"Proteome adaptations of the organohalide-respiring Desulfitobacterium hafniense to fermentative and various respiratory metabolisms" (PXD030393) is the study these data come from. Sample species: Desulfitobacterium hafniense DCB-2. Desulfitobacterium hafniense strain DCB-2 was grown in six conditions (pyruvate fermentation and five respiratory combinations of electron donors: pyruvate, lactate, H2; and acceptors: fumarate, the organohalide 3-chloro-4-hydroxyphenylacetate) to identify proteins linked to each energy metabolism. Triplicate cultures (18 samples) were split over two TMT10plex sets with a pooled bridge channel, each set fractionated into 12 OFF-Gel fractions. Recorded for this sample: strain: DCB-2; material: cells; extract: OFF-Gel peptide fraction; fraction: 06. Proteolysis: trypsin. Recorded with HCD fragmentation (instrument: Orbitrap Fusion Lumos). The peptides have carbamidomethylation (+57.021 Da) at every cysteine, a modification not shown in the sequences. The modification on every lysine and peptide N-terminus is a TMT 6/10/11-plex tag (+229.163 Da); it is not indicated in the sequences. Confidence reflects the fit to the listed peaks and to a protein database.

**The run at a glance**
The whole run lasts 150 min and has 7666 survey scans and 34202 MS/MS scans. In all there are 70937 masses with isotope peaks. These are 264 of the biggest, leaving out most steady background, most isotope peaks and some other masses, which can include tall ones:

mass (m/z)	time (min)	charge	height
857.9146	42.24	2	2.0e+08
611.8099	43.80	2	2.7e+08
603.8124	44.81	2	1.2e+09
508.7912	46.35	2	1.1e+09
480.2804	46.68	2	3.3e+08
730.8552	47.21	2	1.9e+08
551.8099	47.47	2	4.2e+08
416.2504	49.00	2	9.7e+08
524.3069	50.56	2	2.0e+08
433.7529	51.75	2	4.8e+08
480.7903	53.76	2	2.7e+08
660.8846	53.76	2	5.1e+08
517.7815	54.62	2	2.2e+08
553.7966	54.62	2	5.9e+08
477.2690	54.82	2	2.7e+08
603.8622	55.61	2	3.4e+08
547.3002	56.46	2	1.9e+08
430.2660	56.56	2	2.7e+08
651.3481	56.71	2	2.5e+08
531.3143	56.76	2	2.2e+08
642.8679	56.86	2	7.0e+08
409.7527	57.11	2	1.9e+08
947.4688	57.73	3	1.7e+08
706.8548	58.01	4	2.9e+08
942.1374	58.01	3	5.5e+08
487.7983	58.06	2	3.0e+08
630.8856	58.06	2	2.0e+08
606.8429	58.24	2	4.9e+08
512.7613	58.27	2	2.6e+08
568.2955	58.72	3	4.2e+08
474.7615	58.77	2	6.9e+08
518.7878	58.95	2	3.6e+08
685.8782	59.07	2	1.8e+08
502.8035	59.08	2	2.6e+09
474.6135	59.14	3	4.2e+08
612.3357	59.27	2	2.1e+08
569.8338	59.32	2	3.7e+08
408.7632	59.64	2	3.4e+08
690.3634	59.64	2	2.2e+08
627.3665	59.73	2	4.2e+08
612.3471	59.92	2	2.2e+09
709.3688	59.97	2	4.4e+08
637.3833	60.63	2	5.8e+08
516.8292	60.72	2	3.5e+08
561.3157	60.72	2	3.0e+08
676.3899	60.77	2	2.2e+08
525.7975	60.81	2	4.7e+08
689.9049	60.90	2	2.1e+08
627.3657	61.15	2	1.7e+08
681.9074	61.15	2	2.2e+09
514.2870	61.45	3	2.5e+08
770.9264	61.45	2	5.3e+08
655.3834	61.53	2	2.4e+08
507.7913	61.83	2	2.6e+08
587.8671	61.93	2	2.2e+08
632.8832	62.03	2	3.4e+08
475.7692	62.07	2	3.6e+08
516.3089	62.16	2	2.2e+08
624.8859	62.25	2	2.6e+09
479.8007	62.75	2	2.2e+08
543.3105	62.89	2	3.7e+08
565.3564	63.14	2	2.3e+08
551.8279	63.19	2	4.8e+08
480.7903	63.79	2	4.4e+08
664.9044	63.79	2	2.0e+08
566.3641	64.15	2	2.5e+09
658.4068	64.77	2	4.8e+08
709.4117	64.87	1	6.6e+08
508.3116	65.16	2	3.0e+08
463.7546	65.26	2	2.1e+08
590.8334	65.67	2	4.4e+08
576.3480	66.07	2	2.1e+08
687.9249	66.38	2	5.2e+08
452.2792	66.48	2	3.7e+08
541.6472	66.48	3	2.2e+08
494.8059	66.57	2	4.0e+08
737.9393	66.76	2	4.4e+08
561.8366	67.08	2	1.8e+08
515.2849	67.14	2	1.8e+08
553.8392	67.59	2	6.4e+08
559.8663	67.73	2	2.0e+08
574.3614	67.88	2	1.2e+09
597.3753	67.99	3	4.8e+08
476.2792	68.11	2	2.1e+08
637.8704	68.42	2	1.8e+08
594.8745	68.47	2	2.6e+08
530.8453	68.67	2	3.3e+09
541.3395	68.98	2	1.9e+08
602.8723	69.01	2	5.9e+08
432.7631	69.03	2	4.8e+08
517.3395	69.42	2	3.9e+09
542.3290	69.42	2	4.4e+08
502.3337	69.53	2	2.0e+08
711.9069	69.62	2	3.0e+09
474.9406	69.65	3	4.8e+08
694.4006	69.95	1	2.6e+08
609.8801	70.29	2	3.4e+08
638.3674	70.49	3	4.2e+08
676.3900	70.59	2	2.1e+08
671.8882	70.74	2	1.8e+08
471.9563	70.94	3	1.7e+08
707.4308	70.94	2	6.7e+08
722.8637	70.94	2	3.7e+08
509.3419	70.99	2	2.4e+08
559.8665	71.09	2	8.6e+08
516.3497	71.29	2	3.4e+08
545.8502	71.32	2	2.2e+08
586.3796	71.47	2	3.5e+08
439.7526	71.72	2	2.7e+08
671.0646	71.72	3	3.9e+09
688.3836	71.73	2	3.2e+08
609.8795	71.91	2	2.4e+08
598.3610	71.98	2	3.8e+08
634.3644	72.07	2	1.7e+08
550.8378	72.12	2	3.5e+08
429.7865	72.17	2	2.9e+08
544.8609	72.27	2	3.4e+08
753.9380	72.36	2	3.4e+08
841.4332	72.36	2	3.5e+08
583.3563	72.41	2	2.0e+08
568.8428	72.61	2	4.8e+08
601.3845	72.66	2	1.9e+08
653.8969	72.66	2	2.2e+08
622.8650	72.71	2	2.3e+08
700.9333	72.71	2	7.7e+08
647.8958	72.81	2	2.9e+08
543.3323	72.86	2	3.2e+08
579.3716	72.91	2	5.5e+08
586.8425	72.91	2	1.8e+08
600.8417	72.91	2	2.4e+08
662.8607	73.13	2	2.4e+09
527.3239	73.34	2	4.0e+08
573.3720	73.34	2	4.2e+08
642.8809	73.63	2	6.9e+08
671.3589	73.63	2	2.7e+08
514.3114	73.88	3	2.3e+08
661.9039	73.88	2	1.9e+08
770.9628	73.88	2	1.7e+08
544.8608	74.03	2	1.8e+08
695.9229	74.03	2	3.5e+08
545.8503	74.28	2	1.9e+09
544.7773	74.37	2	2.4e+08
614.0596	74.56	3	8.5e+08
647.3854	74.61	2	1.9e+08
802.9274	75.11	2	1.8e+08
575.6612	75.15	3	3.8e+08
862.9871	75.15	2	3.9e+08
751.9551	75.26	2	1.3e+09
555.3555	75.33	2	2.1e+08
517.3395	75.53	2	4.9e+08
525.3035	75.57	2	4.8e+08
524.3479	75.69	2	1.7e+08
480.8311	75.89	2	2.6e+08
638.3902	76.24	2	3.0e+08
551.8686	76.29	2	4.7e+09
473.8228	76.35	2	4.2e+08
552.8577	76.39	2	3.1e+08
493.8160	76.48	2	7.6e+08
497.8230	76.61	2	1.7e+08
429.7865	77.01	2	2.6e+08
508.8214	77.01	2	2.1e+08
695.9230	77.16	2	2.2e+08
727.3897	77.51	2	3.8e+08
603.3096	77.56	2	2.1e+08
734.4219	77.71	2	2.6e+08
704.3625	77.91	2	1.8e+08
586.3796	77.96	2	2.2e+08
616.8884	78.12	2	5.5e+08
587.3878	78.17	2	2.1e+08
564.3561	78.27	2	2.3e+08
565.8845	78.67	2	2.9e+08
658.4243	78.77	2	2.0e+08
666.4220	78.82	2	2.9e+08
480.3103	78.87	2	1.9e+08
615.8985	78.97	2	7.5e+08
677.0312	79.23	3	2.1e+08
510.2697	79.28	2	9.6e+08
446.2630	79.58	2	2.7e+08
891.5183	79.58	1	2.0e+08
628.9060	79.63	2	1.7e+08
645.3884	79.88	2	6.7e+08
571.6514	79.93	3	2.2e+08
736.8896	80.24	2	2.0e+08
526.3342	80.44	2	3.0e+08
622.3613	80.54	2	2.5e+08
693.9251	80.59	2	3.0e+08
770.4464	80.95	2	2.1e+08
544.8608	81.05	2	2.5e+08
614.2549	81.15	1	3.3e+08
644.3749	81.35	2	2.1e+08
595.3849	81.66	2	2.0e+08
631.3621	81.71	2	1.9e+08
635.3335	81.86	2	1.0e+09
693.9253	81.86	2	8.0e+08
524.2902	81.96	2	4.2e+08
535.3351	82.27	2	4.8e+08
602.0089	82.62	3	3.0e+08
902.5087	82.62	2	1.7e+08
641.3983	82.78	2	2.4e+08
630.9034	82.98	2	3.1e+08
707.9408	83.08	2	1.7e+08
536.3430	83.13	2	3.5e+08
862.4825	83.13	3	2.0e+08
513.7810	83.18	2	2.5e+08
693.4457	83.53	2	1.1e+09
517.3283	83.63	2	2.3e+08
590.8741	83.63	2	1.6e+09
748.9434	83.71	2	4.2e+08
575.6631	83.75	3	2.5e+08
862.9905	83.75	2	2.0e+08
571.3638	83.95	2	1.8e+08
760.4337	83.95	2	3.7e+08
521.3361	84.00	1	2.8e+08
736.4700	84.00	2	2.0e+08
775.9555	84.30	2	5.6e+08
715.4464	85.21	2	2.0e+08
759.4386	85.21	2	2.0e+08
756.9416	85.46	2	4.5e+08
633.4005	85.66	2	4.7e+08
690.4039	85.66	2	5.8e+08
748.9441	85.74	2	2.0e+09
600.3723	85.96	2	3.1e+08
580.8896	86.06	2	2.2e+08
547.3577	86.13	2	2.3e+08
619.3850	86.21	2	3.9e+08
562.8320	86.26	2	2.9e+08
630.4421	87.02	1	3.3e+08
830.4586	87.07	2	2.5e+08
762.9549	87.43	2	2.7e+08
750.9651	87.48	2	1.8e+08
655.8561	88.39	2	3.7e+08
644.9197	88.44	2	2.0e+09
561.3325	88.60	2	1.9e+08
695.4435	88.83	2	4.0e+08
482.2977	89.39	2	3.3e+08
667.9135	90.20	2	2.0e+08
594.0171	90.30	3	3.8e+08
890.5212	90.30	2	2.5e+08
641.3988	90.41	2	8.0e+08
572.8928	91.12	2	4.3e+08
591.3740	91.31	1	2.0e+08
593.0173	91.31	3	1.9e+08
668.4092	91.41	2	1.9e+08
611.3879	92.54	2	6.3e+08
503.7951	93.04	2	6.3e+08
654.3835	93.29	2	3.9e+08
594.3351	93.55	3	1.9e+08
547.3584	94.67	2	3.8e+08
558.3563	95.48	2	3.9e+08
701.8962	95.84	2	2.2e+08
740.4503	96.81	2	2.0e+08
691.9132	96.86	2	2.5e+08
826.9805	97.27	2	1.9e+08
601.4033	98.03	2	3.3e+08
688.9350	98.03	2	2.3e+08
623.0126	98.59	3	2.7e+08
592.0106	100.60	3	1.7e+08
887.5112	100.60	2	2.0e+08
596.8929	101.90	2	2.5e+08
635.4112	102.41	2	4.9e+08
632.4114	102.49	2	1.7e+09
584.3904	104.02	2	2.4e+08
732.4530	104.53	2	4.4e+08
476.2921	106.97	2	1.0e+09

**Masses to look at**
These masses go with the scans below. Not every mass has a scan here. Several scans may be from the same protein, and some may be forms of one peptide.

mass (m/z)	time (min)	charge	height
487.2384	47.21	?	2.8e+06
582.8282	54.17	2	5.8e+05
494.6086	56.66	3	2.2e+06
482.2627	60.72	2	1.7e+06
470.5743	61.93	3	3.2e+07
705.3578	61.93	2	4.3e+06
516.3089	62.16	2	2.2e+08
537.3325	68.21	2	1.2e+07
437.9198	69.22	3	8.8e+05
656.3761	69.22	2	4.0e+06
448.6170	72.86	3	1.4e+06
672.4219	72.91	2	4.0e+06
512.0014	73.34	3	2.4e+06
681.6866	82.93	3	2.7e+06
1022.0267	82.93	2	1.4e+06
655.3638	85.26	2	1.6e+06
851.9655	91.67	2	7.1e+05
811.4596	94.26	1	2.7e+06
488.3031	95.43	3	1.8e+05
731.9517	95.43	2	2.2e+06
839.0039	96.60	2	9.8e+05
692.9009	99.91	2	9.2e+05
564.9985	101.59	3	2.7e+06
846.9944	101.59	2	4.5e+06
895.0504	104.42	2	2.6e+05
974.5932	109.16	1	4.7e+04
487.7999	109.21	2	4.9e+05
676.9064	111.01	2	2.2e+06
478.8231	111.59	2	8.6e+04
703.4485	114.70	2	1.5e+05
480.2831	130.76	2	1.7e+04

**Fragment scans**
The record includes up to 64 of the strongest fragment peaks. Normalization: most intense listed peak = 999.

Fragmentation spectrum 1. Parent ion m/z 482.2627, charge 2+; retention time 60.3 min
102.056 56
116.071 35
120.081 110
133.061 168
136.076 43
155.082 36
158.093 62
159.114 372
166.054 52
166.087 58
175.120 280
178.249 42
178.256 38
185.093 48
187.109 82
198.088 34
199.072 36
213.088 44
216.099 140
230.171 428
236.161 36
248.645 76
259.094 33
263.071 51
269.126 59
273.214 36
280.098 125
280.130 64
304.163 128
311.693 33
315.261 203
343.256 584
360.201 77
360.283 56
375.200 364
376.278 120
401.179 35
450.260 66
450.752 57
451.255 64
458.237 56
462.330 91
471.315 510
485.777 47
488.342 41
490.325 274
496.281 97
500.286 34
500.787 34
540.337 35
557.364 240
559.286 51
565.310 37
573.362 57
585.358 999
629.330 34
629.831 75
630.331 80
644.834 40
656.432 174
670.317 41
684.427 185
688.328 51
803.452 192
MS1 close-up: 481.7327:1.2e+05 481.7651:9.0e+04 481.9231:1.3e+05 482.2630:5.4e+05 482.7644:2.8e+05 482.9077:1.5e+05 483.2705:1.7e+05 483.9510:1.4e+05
Marked peaks: no ion series assigned
Hits: no confident match

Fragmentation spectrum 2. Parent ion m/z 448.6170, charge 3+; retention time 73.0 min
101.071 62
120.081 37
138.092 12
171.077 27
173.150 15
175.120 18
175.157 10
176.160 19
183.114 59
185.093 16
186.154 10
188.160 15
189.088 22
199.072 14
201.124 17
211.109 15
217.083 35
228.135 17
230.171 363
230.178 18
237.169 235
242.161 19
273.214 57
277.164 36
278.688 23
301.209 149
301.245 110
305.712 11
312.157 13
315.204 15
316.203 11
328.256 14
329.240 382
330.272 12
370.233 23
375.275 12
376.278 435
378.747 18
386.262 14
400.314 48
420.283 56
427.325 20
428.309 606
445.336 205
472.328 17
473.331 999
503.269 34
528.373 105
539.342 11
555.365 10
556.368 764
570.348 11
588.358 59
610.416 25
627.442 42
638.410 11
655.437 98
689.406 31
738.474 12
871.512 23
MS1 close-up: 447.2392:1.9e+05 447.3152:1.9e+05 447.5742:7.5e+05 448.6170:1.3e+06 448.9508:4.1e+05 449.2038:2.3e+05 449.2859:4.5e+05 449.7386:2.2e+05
Marked peaks: 101.071 [imm. Q], 183.114 [int. VT-H2O], 189.088 [int. TD-CO], 199.072 [int. TD-H2O], 201.124 [int. VT], 217.083 [int. TD], 228.135 [int. VQ], 230.171 [whole tag], 237.169 [y2++], 301.245 [a1], 329.240 [b1], 376.278 [y1], 400.314 [a2], 428.309 [b2], 473.331 [y2], 528.373 [a3], 539.342 [b3-NH3], 556.368 [b3], 570.348 [y3-H2O], 588.358 [y3], 627.442 [a4], 638.410 [b4-NH3], 655.437 [b4], 689.406 [y4], 738.474 [b5-H2O], 871.512 [b6]
Hits:
  VVQVTDPK (confidence 0.99)

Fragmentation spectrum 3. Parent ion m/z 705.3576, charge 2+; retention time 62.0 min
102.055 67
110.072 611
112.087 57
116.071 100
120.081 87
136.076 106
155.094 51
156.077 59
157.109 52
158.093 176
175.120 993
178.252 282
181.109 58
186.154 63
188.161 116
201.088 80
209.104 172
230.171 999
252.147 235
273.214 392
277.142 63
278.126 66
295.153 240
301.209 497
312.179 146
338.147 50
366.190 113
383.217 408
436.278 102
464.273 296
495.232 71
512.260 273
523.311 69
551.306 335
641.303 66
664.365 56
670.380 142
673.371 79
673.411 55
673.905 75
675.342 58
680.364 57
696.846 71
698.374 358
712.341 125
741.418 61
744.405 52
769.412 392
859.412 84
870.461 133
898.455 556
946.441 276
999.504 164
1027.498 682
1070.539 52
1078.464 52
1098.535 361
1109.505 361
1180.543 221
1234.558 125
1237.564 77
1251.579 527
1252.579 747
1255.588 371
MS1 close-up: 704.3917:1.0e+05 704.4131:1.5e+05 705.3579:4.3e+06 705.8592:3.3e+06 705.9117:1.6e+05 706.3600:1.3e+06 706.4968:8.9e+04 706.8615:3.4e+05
Marked peaks: 102.055 [imm. E], 110.072 [imm. H], 112.087 [imm. R-NH3], 120.081 [imm. F], 136.076 [imm. Y], 157.109 [y1-H2O], 158.093 [y1-NH3], 175.120 [y1], 181.109 [int. AH-CO], 201.088 [int. AE], 209.104 [int. AH], 230.171 [whole tag], 273.214 [a1], 295.153 [y2-NH3], 301.209 [b1], 312.179 [y2], 338.147 [int. EAH], 366.190 [y3-NH3], 383.217 [y3], 436.278 [a2], 464.273 [b2], 495.232 [y4-NH3], 512.260 [y4], 523.311 [a3], 551.306 [b3], 641.303 [y5], 670.380 [a4], 680.364 [b4-H2O], 696.846 [precursor-NH3++], 698.374 [b4], 712.341 [y6], 741.418 [a5], 769.412 [b5], 859.412 [y7], 870.461 [a6], 898.455 [b6], 946.441 [y8], 999.504 [a7], 1027.498 [b7], 1070.539 [a8], 1098.535 [b8], 1109.505 [y9]
Hits:
  AYSFAEEAHR (confidence 0.99)

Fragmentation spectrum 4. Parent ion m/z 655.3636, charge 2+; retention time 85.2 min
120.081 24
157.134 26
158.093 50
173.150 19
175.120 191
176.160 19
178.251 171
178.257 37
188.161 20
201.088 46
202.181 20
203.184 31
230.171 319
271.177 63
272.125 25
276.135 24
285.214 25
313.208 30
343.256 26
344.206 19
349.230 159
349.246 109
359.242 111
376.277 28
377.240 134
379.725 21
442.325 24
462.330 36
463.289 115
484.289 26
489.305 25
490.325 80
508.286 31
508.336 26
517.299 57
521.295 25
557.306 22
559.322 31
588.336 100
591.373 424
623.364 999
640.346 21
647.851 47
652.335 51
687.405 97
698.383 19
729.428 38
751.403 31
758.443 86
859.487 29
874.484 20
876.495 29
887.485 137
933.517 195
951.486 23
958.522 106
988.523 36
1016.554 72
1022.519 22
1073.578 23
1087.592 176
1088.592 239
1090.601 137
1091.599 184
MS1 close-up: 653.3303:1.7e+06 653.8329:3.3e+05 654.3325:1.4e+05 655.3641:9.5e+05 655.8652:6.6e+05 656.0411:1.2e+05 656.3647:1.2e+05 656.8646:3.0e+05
Marked peaks: 120.081 [imm. F], 158.093 [y1-NH3], 175.120 [y1], 230.171 [whole tag], 271.177 [y2-NH3], 359.242 [y3], 517.299 [b3-CH4SO], 559.322 [y5], 588.336 [b4-CH4SO], 623.364 [precursor-CH4SO++], 652.335 [b4], 687.405 [b5-CH4SO], 729.428 [y7], 751.403 [b5], 758.443 [b6-CH4SO], 876.495 [y8], 887.485 [b7-CH4SO], 933.517 [y9], 951.486 [b7], 958.522 [b8-CH4SO], 1022.519 [b8]
Hits:
  M[Oxidation]GFAVAEALR (confidence 0.99)

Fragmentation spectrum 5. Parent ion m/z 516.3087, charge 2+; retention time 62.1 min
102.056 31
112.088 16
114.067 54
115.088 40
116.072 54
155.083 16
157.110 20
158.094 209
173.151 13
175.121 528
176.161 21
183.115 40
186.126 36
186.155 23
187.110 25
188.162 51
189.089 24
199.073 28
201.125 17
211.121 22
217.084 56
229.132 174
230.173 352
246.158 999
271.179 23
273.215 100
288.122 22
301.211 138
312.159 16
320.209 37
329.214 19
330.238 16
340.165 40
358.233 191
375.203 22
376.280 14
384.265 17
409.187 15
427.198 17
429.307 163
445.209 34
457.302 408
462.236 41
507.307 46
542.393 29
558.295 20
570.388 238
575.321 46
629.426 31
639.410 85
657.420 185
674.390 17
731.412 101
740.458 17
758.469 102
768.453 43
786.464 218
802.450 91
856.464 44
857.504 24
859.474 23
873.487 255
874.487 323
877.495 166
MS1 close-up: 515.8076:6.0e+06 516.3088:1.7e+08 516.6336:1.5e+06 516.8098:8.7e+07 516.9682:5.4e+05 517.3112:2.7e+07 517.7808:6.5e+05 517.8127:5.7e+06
Marked peaks: 102.056 [imm. E], 112.088 [imm. R-NH3], 157.110 [y1-H2O], 158.094 [y1-NH3], 175.121 [y1], 183.115 [int. LS-H2O], 189.089 [int. SE-CO], 199.073 [int. SE-H2O], 201.125 [int. LS], 217.084 [int. SE], 229.132 [y2-NH3], 230.173 [whole tag], 246.158 [y2], 273.215 [a1], 288.122 [int. SEA], 301.211 [b1], 330.238 [a2], 358.233 [b2], 375.203 [y3], 429.307 [a3], 445.209 [y4-NH3], 457.302 [b3], 462.236 [y4], 507.307 [precursor-H2O++], 542.393 [a4], 558.295 [y5-NH3], 570.388 [b4], 575.321 [y5], 629.426 [a5], 639.410 [b5-H2O], 657.420 [b5], 674.390 [y6], 731.412 [y7], 758.469 [a6], 768.453 [b6-H2O], 786.464 [b6], 857.504 [b7]
Hits:
  AGVLSEAR (confidence 0.99)

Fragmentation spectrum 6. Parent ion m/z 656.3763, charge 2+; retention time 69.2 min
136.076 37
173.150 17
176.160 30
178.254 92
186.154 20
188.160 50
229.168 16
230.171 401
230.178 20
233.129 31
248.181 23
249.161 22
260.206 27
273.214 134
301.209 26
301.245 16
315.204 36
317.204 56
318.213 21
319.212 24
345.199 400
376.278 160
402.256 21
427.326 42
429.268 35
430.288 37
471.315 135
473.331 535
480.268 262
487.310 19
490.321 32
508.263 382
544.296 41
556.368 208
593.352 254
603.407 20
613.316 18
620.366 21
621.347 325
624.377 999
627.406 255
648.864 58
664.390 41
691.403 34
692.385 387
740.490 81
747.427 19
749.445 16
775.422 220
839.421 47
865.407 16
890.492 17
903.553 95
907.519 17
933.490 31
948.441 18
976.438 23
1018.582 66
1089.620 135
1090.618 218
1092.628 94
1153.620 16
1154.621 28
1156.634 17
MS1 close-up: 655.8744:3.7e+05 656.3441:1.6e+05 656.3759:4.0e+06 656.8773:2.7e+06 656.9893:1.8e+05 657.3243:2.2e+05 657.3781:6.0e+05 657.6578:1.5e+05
Marked peaks: 136.076 [imm. Y], 230.171 [whole tag], 317.204 [a1], 345.199 [b1], 376.278 [y1], 473.331 [y2], 480.268 [a2], 508.263 [b2], 556.368 [y3-CH4SO], 593.352 [a3], 620.366 [y3], 621.347 [b3], 624.377 [precursor-CH4SO++], 627.406 [y4-CH4SO], 664.390 [a4], 691.403 [y4], 692.385 [b4], 740.490 [y5-CH4SO], 775.422 [b5-CH4SO], 839.421 [b5], 903.553 [y6-CH4SO]
Hits:
  DYIAM[Oxidation]PK (confidence 0.99)

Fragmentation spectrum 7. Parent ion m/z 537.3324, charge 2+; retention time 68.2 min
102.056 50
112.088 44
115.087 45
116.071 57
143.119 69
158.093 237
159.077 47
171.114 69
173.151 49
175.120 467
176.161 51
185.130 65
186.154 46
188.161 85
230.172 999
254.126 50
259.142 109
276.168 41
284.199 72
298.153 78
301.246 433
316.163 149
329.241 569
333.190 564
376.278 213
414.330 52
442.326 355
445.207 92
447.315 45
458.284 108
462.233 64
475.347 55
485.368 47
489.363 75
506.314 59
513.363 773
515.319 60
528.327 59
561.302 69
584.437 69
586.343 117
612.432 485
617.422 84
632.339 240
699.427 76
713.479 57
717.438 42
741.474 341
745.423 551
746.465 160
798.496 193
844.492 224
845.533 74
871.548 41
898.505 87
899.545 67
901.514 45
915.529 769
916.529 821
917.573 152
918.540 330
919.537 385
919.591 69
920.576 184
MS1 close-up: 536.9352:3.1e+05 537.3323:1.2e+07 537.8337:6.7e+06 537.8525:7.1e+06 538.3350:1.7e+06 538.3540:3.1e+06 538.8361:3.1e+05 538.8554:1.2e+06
Marked peaks: 102.056 [imm. E], 112.088 [imm. R-NH3], 143.119 [int. AV-CO], 158.093 [y1-NH3], 159.077 [int. GT], 171.114 [int. AV], 175.120 [y1], 185.130 [int. IA], 230.172 [whole tag], 259.142 [y2-NH3], 276.168 [y2], 284.199 [int. IAV], 301.246 [a1], 316.163 [y3-NH3], 329.241 [b1], 333.190 [y3], 414.330 [a2], 442.326 [b2], 445.207 [y4-NH3], 462.233 [y4], 485.368 [a3], 513.363 [b3], 528.327 [precursor-H2O++], 561.302 [y5], 584.437 [a4], 612.432 [b4], 632.339 [y6], 713.479 [a5], 741.474 [b5], 745.423 [y7], 798.496 [b6], 871.548 [a7], 899.545 [b7]
Hits:
  VIAVEGTR (confidence 0.99)

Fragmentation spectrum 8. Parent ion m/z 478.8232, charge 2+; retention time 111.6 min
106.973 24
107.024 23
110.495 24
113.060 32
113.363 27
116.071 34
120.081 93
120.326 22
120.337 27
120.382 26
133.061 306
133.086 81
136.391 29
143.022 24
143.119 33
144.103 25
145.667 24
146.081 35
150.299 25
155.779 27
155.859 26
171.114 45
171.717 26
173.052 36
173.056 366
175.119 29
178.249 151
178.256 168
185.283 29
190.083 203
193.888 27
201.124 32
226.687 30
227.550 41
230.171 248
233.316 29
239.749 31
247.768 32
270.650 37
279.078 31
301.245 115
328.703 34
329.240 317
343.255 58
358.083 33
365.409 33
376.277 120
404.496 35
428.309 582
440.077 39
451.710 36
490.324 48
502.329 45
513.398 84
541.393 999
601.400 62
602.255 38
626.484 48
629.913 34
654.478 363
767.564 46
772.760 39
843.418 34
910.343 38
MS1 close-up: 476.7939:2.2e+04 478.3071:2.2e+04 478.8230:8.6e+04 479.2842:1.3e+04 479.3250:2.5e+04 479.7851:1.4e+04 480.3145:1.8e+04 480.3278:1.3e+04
Marked peaks: 133.061 [y1], 143.119 [int. LG-CO], 171.114 [int. LG], 173.056 [y2-NH3], 190.083 [y2], 230.171 [whole tag], 301.245 [a1], 329.240 [b1], 428.309 [b2], 513.398 [a3], 541.393 [b3], 626.484 [a4], 654.478 [b4], 767.564 [b5]
Hits:
  VVLILGN (confidence 0.95)

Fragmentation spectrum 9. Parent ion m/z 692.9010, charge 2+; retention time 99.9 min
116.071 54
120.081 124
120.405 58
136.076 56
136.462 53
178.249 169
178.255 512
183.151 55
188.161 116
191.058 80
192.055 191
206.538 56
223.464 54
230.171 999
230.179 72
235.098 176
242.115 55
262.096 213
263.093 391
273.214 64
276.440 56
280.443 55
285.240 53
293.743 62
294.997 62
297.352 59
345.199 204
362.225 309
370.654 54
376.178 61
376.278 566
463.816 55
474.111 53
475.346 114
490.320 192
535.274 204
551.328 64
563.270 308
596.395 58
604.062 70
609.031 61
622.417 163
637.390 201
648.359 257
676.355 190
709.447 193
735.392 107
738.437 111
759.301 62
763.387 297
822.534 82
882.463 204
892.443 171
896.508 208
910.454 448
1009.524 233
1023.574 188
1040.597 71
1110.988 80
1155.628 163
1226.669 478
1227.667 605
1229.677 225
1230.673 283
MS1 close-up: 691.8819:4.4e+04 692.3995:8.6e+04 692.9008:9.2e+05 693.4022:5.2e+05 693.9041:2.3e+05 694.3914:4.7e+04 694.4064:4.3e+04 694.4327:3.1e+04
Marked peaks: 120.081 [imm. F], 230.171 [whole tag], 345.199 [b1], 376.278 [y1], 475.346 [y2], 535.274 [a2], 563.270 [b2], 622.417 [y3], 648.359 [a3], 676.355 [b3], 709.447 [y4], 735.392 [a4], 763.387 [b4], 822.534 [y5], 882.463 [a5], 892.443 [b5-H2O], 910.454 [b5], 1009.524 [b6], 1023.574 [y6-NH3], 1040.597 [y6]
Hits:
  DW[Dioxidation]LSFVK (confidence 0.90)

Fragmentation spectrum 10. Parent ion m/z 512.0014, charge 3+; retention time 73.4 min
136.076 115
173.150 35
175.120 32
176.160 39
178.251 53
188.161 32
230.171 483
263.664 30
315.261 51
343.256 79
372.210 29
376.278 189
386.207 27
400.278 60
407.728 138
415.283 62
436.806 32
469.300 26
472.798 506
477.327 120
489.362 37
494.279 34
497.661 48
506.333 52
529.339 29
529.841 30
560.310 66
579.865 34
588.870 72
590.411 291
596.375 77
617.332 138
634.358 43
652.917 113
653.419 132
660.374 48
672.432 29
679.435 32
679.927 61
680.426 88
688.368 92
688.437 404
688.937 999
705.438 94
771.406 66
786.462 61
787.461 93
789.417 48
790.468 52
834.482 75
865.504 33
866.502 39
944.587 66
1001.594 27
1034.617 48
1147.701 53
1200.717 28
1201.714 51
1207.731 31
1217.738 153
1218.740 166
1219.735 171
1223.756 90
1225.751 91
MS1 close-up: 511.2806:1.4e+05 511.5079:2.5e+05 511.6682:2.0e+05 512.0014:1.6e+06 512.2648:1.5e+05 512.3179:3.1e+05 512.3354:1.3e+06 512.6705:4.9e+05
Marked peaks: 230.171 [whole tag], 315.261 [a1], 343.256 [b1], 376.278 [y1], 415.283 [b3++], 472.798 [b4++], 477.327 [y2], 529.339 [b5++], 529.841 [b5++ isotope], 579.865 [b6++], 590.411 [y3], 596.375 [y6++], 705.438 [y4], 834.482 [y5], 944.587 [b4]
Hits:
  LKEDLTK (confidence 0.99)

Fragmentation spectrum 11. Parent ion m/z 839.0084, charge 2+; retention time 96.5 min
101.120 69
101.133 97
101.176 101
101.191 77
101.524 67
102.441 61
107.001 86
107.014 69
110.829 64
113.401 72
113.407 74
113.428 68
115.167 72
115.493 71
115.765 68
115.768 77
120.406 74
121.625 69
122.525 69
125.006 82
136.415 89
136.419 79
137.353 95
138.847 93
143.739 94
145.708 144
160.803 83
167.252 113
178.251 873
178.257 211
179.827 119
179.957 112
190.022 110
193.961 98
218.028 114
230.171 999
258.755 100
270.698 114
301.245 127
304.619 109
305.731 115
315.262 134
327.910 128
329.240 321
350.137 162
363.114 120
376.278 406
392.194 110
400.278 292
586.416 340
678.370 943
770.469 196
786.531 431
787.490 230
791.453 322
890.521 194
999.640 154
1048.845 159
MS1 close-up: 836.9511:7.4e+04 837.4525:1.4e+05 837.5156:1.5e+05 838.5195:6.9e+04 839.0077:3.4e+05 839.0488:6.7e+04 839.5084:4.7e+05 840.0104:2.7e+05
Marked peaks: 230.171 [whole tag], 301.245 [a1], 329.240 [b1], 350.137 [int. AYD], 376.278 [y1], 400.278 [b2], 586.416 [y3], 678.370 [b4], 770.469 [y5-NH3], 787.490 [y5], 791.453 [b5], 890.521 [b6], 999.640 [y7]
Hits:
  VAYDIVNSPLK (confidence 0.99)

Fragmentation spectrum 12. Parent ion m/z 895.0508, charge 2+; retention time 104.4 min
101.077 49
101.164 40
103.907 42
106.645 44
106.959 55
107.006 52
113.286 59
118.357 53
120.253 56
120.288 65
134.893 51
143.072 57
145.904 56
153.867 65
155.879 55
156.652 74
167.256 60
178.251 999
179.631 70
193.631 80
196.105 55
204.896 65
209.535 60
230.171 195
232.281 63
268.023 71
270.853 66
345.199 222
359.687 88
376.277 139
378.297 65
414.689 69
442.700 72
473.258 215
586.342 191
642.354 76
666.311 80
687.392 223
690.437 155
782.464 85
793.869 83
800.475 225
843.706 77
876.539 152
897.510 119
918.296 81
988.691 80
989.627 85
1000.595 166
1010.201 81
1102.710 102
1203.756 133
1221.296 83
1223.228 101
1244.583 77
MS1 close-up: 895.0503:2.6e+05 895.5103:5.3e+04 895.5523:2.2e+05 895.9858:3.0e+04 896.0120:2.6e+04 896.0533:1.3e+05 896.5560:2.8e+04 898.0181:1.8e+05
Marked peaks: 230.171 [whole tag], 345.199 [b1], 376.277 [y1], 473.258 [b2], 586.342 [b3], 687.392 [b4], 690.437 [y4], 782.464 [b5-H2O], 800.475 [b5], 876.539 [y6], 989.627 [y7], 1000.595 [b7], 1102.710 [y8], 1203.756 [y9]
Hits:
  DQITILSVSNLK (confidence 0.99)

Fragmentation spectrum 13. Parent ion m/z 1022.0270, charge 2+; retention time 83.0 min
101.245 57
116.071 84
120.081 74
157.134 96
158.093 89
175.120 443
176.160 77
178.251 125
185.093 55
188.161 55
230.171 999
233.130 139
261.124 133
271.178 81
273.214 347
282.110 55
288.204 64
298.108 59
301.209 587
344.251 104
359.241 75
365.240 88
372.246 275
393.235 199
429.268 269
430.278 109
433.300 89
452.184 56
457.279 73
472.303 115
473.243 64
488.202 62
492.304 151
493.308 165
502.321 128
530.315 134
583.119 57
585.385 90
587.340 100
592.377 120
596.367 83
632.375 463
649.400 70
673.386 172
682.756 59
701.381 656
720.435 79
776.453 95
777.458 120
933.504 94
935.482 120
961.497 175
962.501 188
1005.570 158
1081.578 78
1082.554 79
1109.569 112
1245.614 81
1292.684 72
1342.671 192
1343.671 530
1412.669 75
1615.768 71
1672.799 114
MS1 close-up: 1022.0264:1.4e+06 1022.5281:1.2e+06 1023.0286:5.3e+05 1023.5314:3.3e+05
Marked peaks: 120.081 [imm. F], 158.093 [y1-NH3], 175.120 [y1], 230.171 [whole tag], 233.130 [int. PY-CO], 261.124 [int. PY], 271.178 [y2-NH3], 273.214 [a1], 288.204 [y2], 301.209 [b1], 344.251 [a2], 359.241 [y3], 372.246 [b2], 429.268 [b3], 430.278 [y4], 502.321 [a4], 530.315 [b4], 587.340 [b5], 632.375 [y6], 673.386 [a6], 701.381 [b6], 933.504 [a8], 935.482 [y9], 961.497 [b8], 962.501 [b8 isotope], 1082.554 [y10], 1245.614 [y11], 1342.671 [y12]
Hits:
  AAGTGNPYFSTDTTAALR (confidence 0.99)

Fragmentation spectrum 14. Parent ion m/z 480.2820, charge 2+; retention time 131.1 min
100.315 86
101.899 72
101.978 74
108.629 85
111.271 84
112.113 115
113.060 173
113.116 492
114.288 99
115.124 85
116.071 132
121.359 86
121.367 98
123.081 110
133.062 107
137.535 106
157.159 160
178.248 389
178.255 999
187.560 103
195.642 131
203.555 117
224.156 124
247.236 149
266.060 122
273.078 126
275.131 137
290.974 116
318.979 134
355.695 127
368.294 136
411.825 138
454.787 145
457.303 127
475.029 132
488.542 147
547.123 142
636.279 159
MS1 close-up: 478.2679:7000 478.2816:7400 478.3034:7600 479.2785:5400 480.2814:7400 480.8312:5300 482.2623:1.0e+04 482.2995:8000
Marked peaks: no ion series assigned
Hits: unidentified

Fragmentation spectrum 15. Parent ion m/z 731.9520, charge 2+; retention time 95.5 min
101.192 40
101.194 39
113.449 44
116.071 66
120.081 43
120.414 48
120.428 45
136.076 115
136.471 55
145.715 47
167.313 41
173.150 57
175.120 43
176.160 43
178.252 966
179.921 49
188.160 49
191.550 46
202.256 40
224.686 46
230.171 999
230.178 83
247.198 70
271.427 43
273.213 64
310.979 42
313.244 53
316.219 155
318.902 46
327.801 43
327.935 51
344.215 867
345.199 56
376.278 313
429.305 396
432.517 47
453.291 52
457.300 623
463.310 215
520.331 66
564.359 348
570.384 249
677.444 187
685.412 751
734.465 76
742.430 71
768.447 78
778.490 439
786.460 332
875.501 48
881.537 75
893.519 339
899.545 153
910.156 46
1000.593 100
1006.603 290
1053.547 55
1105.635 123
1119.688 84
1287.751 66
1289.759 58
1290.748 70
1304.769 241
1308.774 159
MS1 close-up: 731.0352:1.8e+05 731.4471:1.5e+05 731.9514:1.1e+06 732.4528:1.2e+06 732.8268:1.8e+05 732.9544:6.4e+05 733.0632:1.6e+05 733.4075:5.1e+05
Marked peaks: 230.171 [whole tag], 316.219 [a1], 344.215 [b1], 376.278 [y1], 429.305 [a2], 457.300 [b2], 463.310 [y2], 564.359 [y3], 570.384 [b3], 677.444 [y4], 685.412 [b4], 768.447 [b5-H2O], 778.490 [y5], 786.460 [b5], 875.501 [y6-H2O], 881.537 [b6-H2O], 893.519 [y6], 899.545 [b6], 1000.593 [b7], 1006.603 [y7], 1119.688 [y8]
Hits:
  NIIDTITSK (confidence 0.99)

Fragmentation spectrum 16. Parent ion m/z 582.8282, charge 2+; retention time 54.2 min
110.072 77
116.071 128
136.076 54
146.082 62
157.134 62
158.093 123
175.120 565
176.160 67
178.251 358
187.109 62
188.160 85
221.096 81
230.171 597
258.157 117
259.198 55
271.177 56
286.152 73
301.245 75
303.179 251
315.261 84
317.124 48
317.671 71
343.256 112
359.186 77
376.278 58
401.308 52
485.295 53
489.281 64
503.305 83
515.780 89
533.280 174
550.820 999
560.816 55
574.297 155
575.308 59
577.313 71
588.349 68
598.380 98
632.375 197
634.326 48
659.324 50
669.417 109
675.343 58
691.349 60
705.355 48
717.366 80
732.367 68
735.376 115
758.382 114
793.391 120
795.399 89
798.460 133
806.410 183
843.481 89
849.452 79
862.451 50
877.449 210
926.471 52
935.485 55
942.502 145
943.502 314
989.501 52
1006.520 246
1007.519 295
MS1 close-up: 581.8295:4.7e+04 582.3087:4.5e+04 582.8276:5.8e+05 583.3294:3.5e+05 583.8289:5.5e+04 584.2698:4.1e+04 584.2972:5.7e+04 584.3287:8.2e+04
Marked peaks: 158.093 [y1-NH3], 175.120 [y1], 230.171 [whole tag], 271.177 [y2-NH3], 533.280 [b3], 632.375 [y6], 634.326 [b4], 717.366 [b5-H2O], 735.376 [b5], 806.410 [b6], 849.452 [a7], 877.449 [b7]
Hits:
  STDTTAALR (confidence 0.99)

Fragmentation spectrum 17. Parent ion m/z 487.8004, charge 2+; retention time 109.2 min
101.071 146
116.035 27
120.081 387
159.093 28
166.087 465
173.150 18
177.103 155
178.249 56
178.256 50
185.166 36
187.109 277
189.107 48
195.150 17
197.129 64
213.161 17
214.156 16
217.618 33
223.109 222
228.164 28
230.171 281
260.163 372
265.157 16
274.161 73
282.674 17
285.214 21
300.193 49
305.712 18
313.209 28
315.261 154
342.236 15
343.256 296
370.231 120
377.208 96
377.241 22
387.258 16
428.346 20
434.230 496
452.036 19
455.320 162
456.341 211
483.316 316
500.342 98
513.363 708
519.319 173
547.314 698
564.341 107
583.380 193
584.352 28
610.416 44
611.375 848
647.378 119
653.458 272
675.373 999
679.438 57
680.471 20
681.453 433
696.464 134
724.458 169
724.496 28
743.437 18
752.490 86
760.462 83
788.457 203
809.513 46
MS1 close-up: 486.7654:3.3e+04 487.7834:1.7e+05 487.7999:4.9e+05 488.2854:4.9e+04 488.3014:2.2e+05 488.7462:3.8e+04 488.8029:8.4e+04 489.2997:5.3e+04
Marked peaks: 120.081 [imm. F], 166.087 [y1], 223.109 [y2], 230.171 [whole tag], 315.261 [a1], 343.256 [b1], 428.346 [a2], 456.341 [b2], 513.363 [b3], 610.416 [b4], 653.458 [a5], 681.453 [b5], 724.496 [a6], 752.490 [b6], 809.513 [b7]
Hits:
  ILGPAAGF (confidence 0.99)

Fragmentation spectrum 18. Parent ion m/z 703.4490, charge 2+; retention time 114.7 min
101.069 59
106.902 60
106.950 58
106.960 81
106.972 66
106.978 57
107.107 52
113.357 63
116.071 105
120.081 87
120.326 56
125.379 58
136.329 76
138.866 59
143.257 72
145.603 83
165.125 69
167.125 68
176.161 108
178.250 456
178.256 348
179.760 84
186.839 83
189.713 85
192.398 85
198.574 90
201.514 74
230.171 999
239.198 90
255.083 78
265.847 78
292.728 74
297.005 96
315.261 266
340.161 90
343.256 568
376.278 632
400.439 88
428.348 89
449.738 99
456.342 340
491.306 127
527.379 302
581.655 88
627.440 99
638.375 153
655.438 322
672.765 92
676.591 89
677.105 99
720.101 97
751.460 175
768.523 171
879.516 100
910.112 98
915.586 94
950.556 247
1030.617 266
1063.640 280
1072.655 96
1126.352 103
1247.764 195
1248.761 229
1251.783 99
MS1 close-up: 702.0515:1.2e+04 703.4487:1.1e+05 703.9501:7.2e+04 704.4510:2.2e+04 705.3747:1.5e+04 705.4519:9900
Marked peaks: 120.081 [imm. F], 230.171 [whole tag], 315.261 [a1], 343.256 [b1], 376.278 [y1], 428.348 [a2], 456.342 [b2], 491.306 [y2], 527.379 [b3], 627.440 [a4], 638.375 [y3], 655.438 [b4], 751.460 [y4], 768.523 [b5], 879.516 [y5], 915.586 [b6], 950.556 [y6], 1030.617 [b7], 1063.640 [y7]
Hits:
  LIAQLFDK (confidence 0.99)

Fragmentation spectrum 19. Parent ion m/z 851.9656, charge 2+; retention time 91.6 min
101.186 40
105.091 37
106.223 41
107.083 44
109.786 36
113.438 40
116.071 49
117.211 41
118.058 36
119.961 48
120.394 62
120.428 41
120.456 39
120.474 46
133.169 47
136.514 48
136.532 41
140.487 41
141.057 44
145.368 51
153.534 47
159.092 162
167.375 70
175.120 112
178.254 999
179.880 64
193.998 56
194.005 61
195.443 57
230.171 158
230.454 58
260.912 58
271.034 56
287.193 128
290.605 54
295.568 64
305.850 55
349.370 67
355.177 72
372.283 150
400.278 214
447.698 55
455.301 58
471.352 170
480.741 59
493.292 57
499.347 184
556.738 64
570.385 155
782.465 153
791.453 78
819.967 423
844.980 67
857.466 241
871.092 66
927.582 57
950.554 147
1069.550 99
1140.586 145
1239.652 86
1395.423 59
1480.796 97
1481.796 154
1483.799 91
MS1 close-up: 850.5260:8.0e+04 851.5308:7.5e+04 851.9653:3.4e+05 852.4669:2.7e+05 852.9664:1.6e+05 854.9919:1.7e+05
Marked peaks: 159.092 [imm. W], 175.120 [y1], 230.171 [whole tag], 287.193 [b1], 355.177 [int. PAW], 372.283 [a2], 400.278 [b2], 471.352 [a3], 499.347 [b3], 570.385 [b4], 782.465 [b6-CH4SO], 819.967 [precursor-CH4SO++], 857.466 [y7], 950.554 [b8-CH4SO], 1069.550 [y9-CH4SO], 1140.586 [y10-CH4SO], 1239.652 [y11-CH4SO]
Hits:
  GLVAM[Oxidation]EPAWITNR (confidence 0.99)

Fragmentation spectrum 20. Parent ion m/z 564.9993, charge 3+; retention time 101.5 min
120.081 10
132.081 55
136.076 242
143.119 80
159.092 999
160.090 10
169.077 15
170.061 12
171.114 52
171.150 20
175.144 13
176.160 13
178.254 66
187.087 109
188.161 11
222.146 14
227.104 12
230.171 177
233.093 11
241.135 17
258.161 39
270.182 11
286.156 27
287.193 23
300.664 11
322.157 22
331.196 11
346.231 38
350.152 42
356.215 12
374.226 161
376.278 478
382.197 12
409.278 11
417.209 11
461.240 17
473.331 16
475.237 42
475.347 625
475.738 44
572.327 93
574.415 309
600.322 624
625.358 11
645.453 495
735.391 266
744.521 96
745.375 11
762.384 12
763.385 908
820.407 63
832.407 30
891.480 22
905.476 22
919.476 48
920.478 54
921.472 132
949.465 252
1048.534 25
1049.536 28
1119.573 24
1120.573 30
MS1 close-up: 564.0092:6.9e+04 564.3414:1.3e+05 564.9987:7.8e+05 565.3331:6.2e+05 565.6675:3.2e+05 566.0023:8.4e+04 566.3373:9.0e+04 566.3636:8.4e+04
Marked peaks: 136.076 [imm. Y], 143.119 [int. VA-CO], 159.092 [imm. W], 171.114 [int. VA], 227.104 [int. PE], 230.171 [whole tag], 258.161 [int. WV-CO], 270.182 [int. VAV], 286.156 [int. WV], 287.193 [b1], 322.157 [int. YW-CO], 346.231 [a2], 350.152 [int. YW], 356.215 [b2-H2O], 374.226 [b2], 376.278 [y1], 475.347 [y2], 572.327 [a4], 574.415 [y3], 600.322 [b4], 645.453 [y4], 735.391 [a5], 744.521 [y5], 745.375 [b5-H2O], 763.385 [b5], 921.472 [a6], 949.465 [b6], 1048.534 [b7], 1049.536 [b7 isotope], 1119.573 [b8], 1120.573 [b8 isotope]
Hits:
  GSPEYWVAVVK (confidence 0.99)

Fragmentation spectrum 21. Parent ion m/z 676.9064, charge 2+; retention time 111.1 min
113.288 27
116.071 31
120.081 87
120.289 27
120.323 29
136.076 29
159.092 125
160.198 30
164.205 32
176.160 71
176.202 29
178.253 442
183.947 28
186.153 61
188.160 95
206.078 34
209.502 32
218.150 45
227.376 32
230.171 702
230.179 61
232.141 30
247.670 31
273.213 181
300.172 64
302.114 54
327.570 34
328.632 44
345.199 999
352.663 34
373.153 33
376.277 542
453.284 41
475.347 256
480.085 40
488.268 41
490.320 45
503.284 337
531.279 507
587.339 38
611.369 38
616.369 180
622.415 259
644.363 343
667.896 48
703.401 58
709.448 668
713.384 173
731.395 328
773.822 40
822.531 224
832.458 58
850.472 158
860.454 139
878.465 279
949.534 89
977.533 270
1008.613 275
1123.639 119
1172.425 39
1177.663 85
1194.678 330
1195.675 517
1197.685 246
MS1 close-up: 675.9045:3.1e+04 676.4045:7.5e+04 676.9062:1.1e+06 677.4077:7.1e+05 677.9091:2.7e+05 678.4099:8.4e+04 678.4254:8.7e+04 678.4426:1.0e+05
Relative to scan 9, the neutral mass is about 31.99 Da lighter. Recurring here: that scan's b1, y1, y2, y3, y4 and y5. Shifted by that mass: scan 9's b2 to 531.279, b3 to 644.363, b4 to 731.395, b5 to 878.465, b6 to 977.533.
Marked peaks: 120.081 [imm. F], 159.092 [imm. W], 230.171 [whole tag], 300.172 [int. WL], 345.199 [b1], 376.277 [y1], 475.347 [y2], 503.284 [a2], 531.279 [b2], 616.369 [a3], 622.415 [y3], 644.363 [b3], 667.896 [precursor-H2O++], 703.401 [a4], 709.448 [y4], 713.384 [b4-H2O], 731.395 [b4], 822.531 [y5], 850.472 [a5], 860.454 [b5-H2O], 878.465 [b5], 949.534 [a6], 977.533 [b6], 1008.613 [y6]
Hits:
  DWLSFVK (confidence 0.99)

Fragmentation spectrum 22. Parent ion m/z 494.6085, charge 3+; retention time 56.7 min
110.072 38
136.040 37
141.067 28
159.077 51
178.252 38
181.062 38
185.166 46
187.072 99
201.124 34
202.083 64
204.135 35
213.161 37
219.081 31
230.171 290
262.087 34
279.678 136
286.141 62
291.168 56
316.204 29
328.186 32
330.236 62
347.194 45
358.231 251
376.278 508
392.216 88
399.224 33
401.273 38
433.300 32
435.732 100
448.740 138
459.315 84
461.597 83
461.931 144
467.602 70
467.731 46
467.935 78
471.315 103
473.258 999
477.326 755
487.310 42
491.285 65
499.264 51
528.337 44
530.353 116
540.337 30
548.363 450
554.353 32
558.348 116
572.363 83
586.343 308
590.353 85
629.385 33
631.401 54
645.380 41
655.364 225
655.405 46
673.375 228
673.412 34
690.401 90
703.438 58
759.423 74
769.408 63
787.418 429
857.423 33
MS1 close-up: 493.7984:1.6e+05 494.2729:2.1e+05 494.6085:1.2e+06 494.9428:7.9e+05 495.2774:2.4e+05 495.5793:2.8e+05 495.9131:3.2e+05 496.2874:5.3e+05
Marked peaks: 201.124 [int. IS], 202.083 [int. SN], 219.081 [int. M[Oxidation]A], 230.171 [whole tag], 262.087 [int. NM[Oxidation]], 330.236 [a1], 358.231 [b1], 376.278 [y1], 448.740 [y6++], 459.315 [y2-H2O], 473.258 [b2], 477.326 [y2], 530.353 [y3-H2O], 548.363 [y3], 558.348 [a3], 586.343 [b3], 631.401 [y4-CH4SO], 645.380 [a4], 655.364 [b4-H2O], 673.375 [b4], 759.423 [a5], 769.408 [b5-H2O], 787.418 [b5]
Hits:
  QDISNM[Oxidation]ATK (confidence 0.99)

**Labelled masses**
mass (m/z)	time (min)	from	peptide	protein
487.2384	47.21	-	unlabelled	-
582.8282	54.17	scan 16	STDTTAALR	pyrH
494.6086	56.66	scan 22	QDISNM[Oxidation]ATK	Uncharacterized protein (B8FVQ1)
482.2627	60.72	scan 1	unlabelled	-
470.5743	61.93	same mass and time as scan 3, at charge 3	AYSFAEEAHR	GTP diphosphokinase (B8FQT9)
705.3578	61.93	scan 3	AYSFAEEAHR	GTP diphosphokinase (B8FQT9)
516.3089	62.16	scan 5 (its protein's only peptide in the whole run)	AGVLSEAR	rpsU (rests on one peptide)
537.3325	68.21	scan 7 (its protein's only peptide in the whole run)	VIAVEGTR	Uncharacterized protein (B8FYK0) (rests on one peptide)
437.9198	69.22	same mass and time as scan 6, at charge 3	DYIAM[Oxidation]PK	GTP diphosphokinase (B8FQT9)
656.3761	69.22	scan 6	DYIAM[Oxidation]PK	GTP diphosphokinase (B8FQT9)
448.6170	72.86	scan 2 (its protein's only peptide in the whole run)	VVQVTDPK	Methylated DNA-protein cysteine methyltransferase (B8FTB7) (rests on one peptide)
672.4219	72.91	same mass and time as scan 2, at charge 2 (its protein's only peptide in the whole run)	VVQVTDPK	Methylated DNA-protein cysteine methyltransferase (B8FTB7) (rests on one peptide)
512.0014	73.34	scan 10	LKEDLTK	GTP diphosphokinase (B8FQT9)
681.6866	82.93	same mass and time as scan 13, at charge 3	AAGTGNPYFSTDTTAALR	pyrH
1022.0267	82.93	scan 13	AAGTGNPYFSTDTTAALR	pyrH
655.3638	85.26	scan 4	M[Oxidation]GFAVAEALR	coaBC
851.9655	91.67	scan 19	GLVAM[Oxidation]EPAWITNR	rplP
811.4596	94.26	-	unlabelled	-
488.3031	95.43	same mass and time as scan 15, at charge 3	NIIDTITSK	Pentapeptide repeat protein (B8FXQ2)
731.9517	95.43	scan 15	NIIDTITSK	Pentapeptide repeat protein (B8FXQ2)
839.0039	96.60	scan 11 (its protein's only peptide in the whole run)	VAYDIVNSPLK	Type I phosphodiesterase/nucleotide pyrophosphatase (B8G0G8) (rests on one peptide)
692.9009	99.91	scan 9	DW[Dioxidation]LSFVK	GTP diphosphokinase (B8FQT9)
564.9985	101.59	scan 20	GSPEYWVAVVK	rplP
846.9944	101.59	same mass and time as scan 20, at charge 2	GSPEYWVAVVK	rplP
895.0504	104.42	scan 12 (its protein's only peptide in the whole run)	DQITILSVSNLK	Glycosyl transferase group 1 (B8FWJ8) (rests on one peptide)
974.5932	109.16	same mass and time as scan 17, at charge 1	ILGPAAGF	coaBC
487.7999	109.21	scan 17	ILGPAAGF	coaBC
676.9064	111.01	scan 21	DWLSFVK	GTP diphosphokinase (B8FQT9)
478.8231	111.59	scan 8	VVLILGN	Pentapeptide repeat protein (B8FXQ2)
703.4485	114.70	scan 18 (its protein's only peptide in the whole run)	LIAQLFDK	Cell filamentation protein Fic (B8FP17) (rests on one peptide)
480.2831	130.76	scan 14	unlabelled	-

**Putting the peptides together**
- Scans 3, 6, 9, 10 and 21: 4 peptides of GTP diphosphokinase (Dhaf_3609, B8FQT9). These scans cover residues 24-33, 291-297, 456-462 and 543-549 of its 726 residues.
- Scans 4 and 17: 2 peptides of Coenzyme A biosynthesis bifunctional protein CoaBC (coaBC, B8FSC0). These scans cover residues 147-154 and 215-224 of its 400 residues.
- Scans 8 and 15: 2 peptides of Pentapeptide repeat protein (Dhaf_4656, B8FXQ2). These scans cover residues 212-227 of its 357 residues.
- Scans 13 and 16: 2 peptides of Uridylate kinase (pyrH, Q24UF9). These scans cover residues 132-149 of its 240 residues.
- Scans 19 and 20: 2 peptides of Large ribosomal subunit protein uL16 (rplP, B8G1X3). These scans cover residues 33-45 and 88-98 of its 145 residues.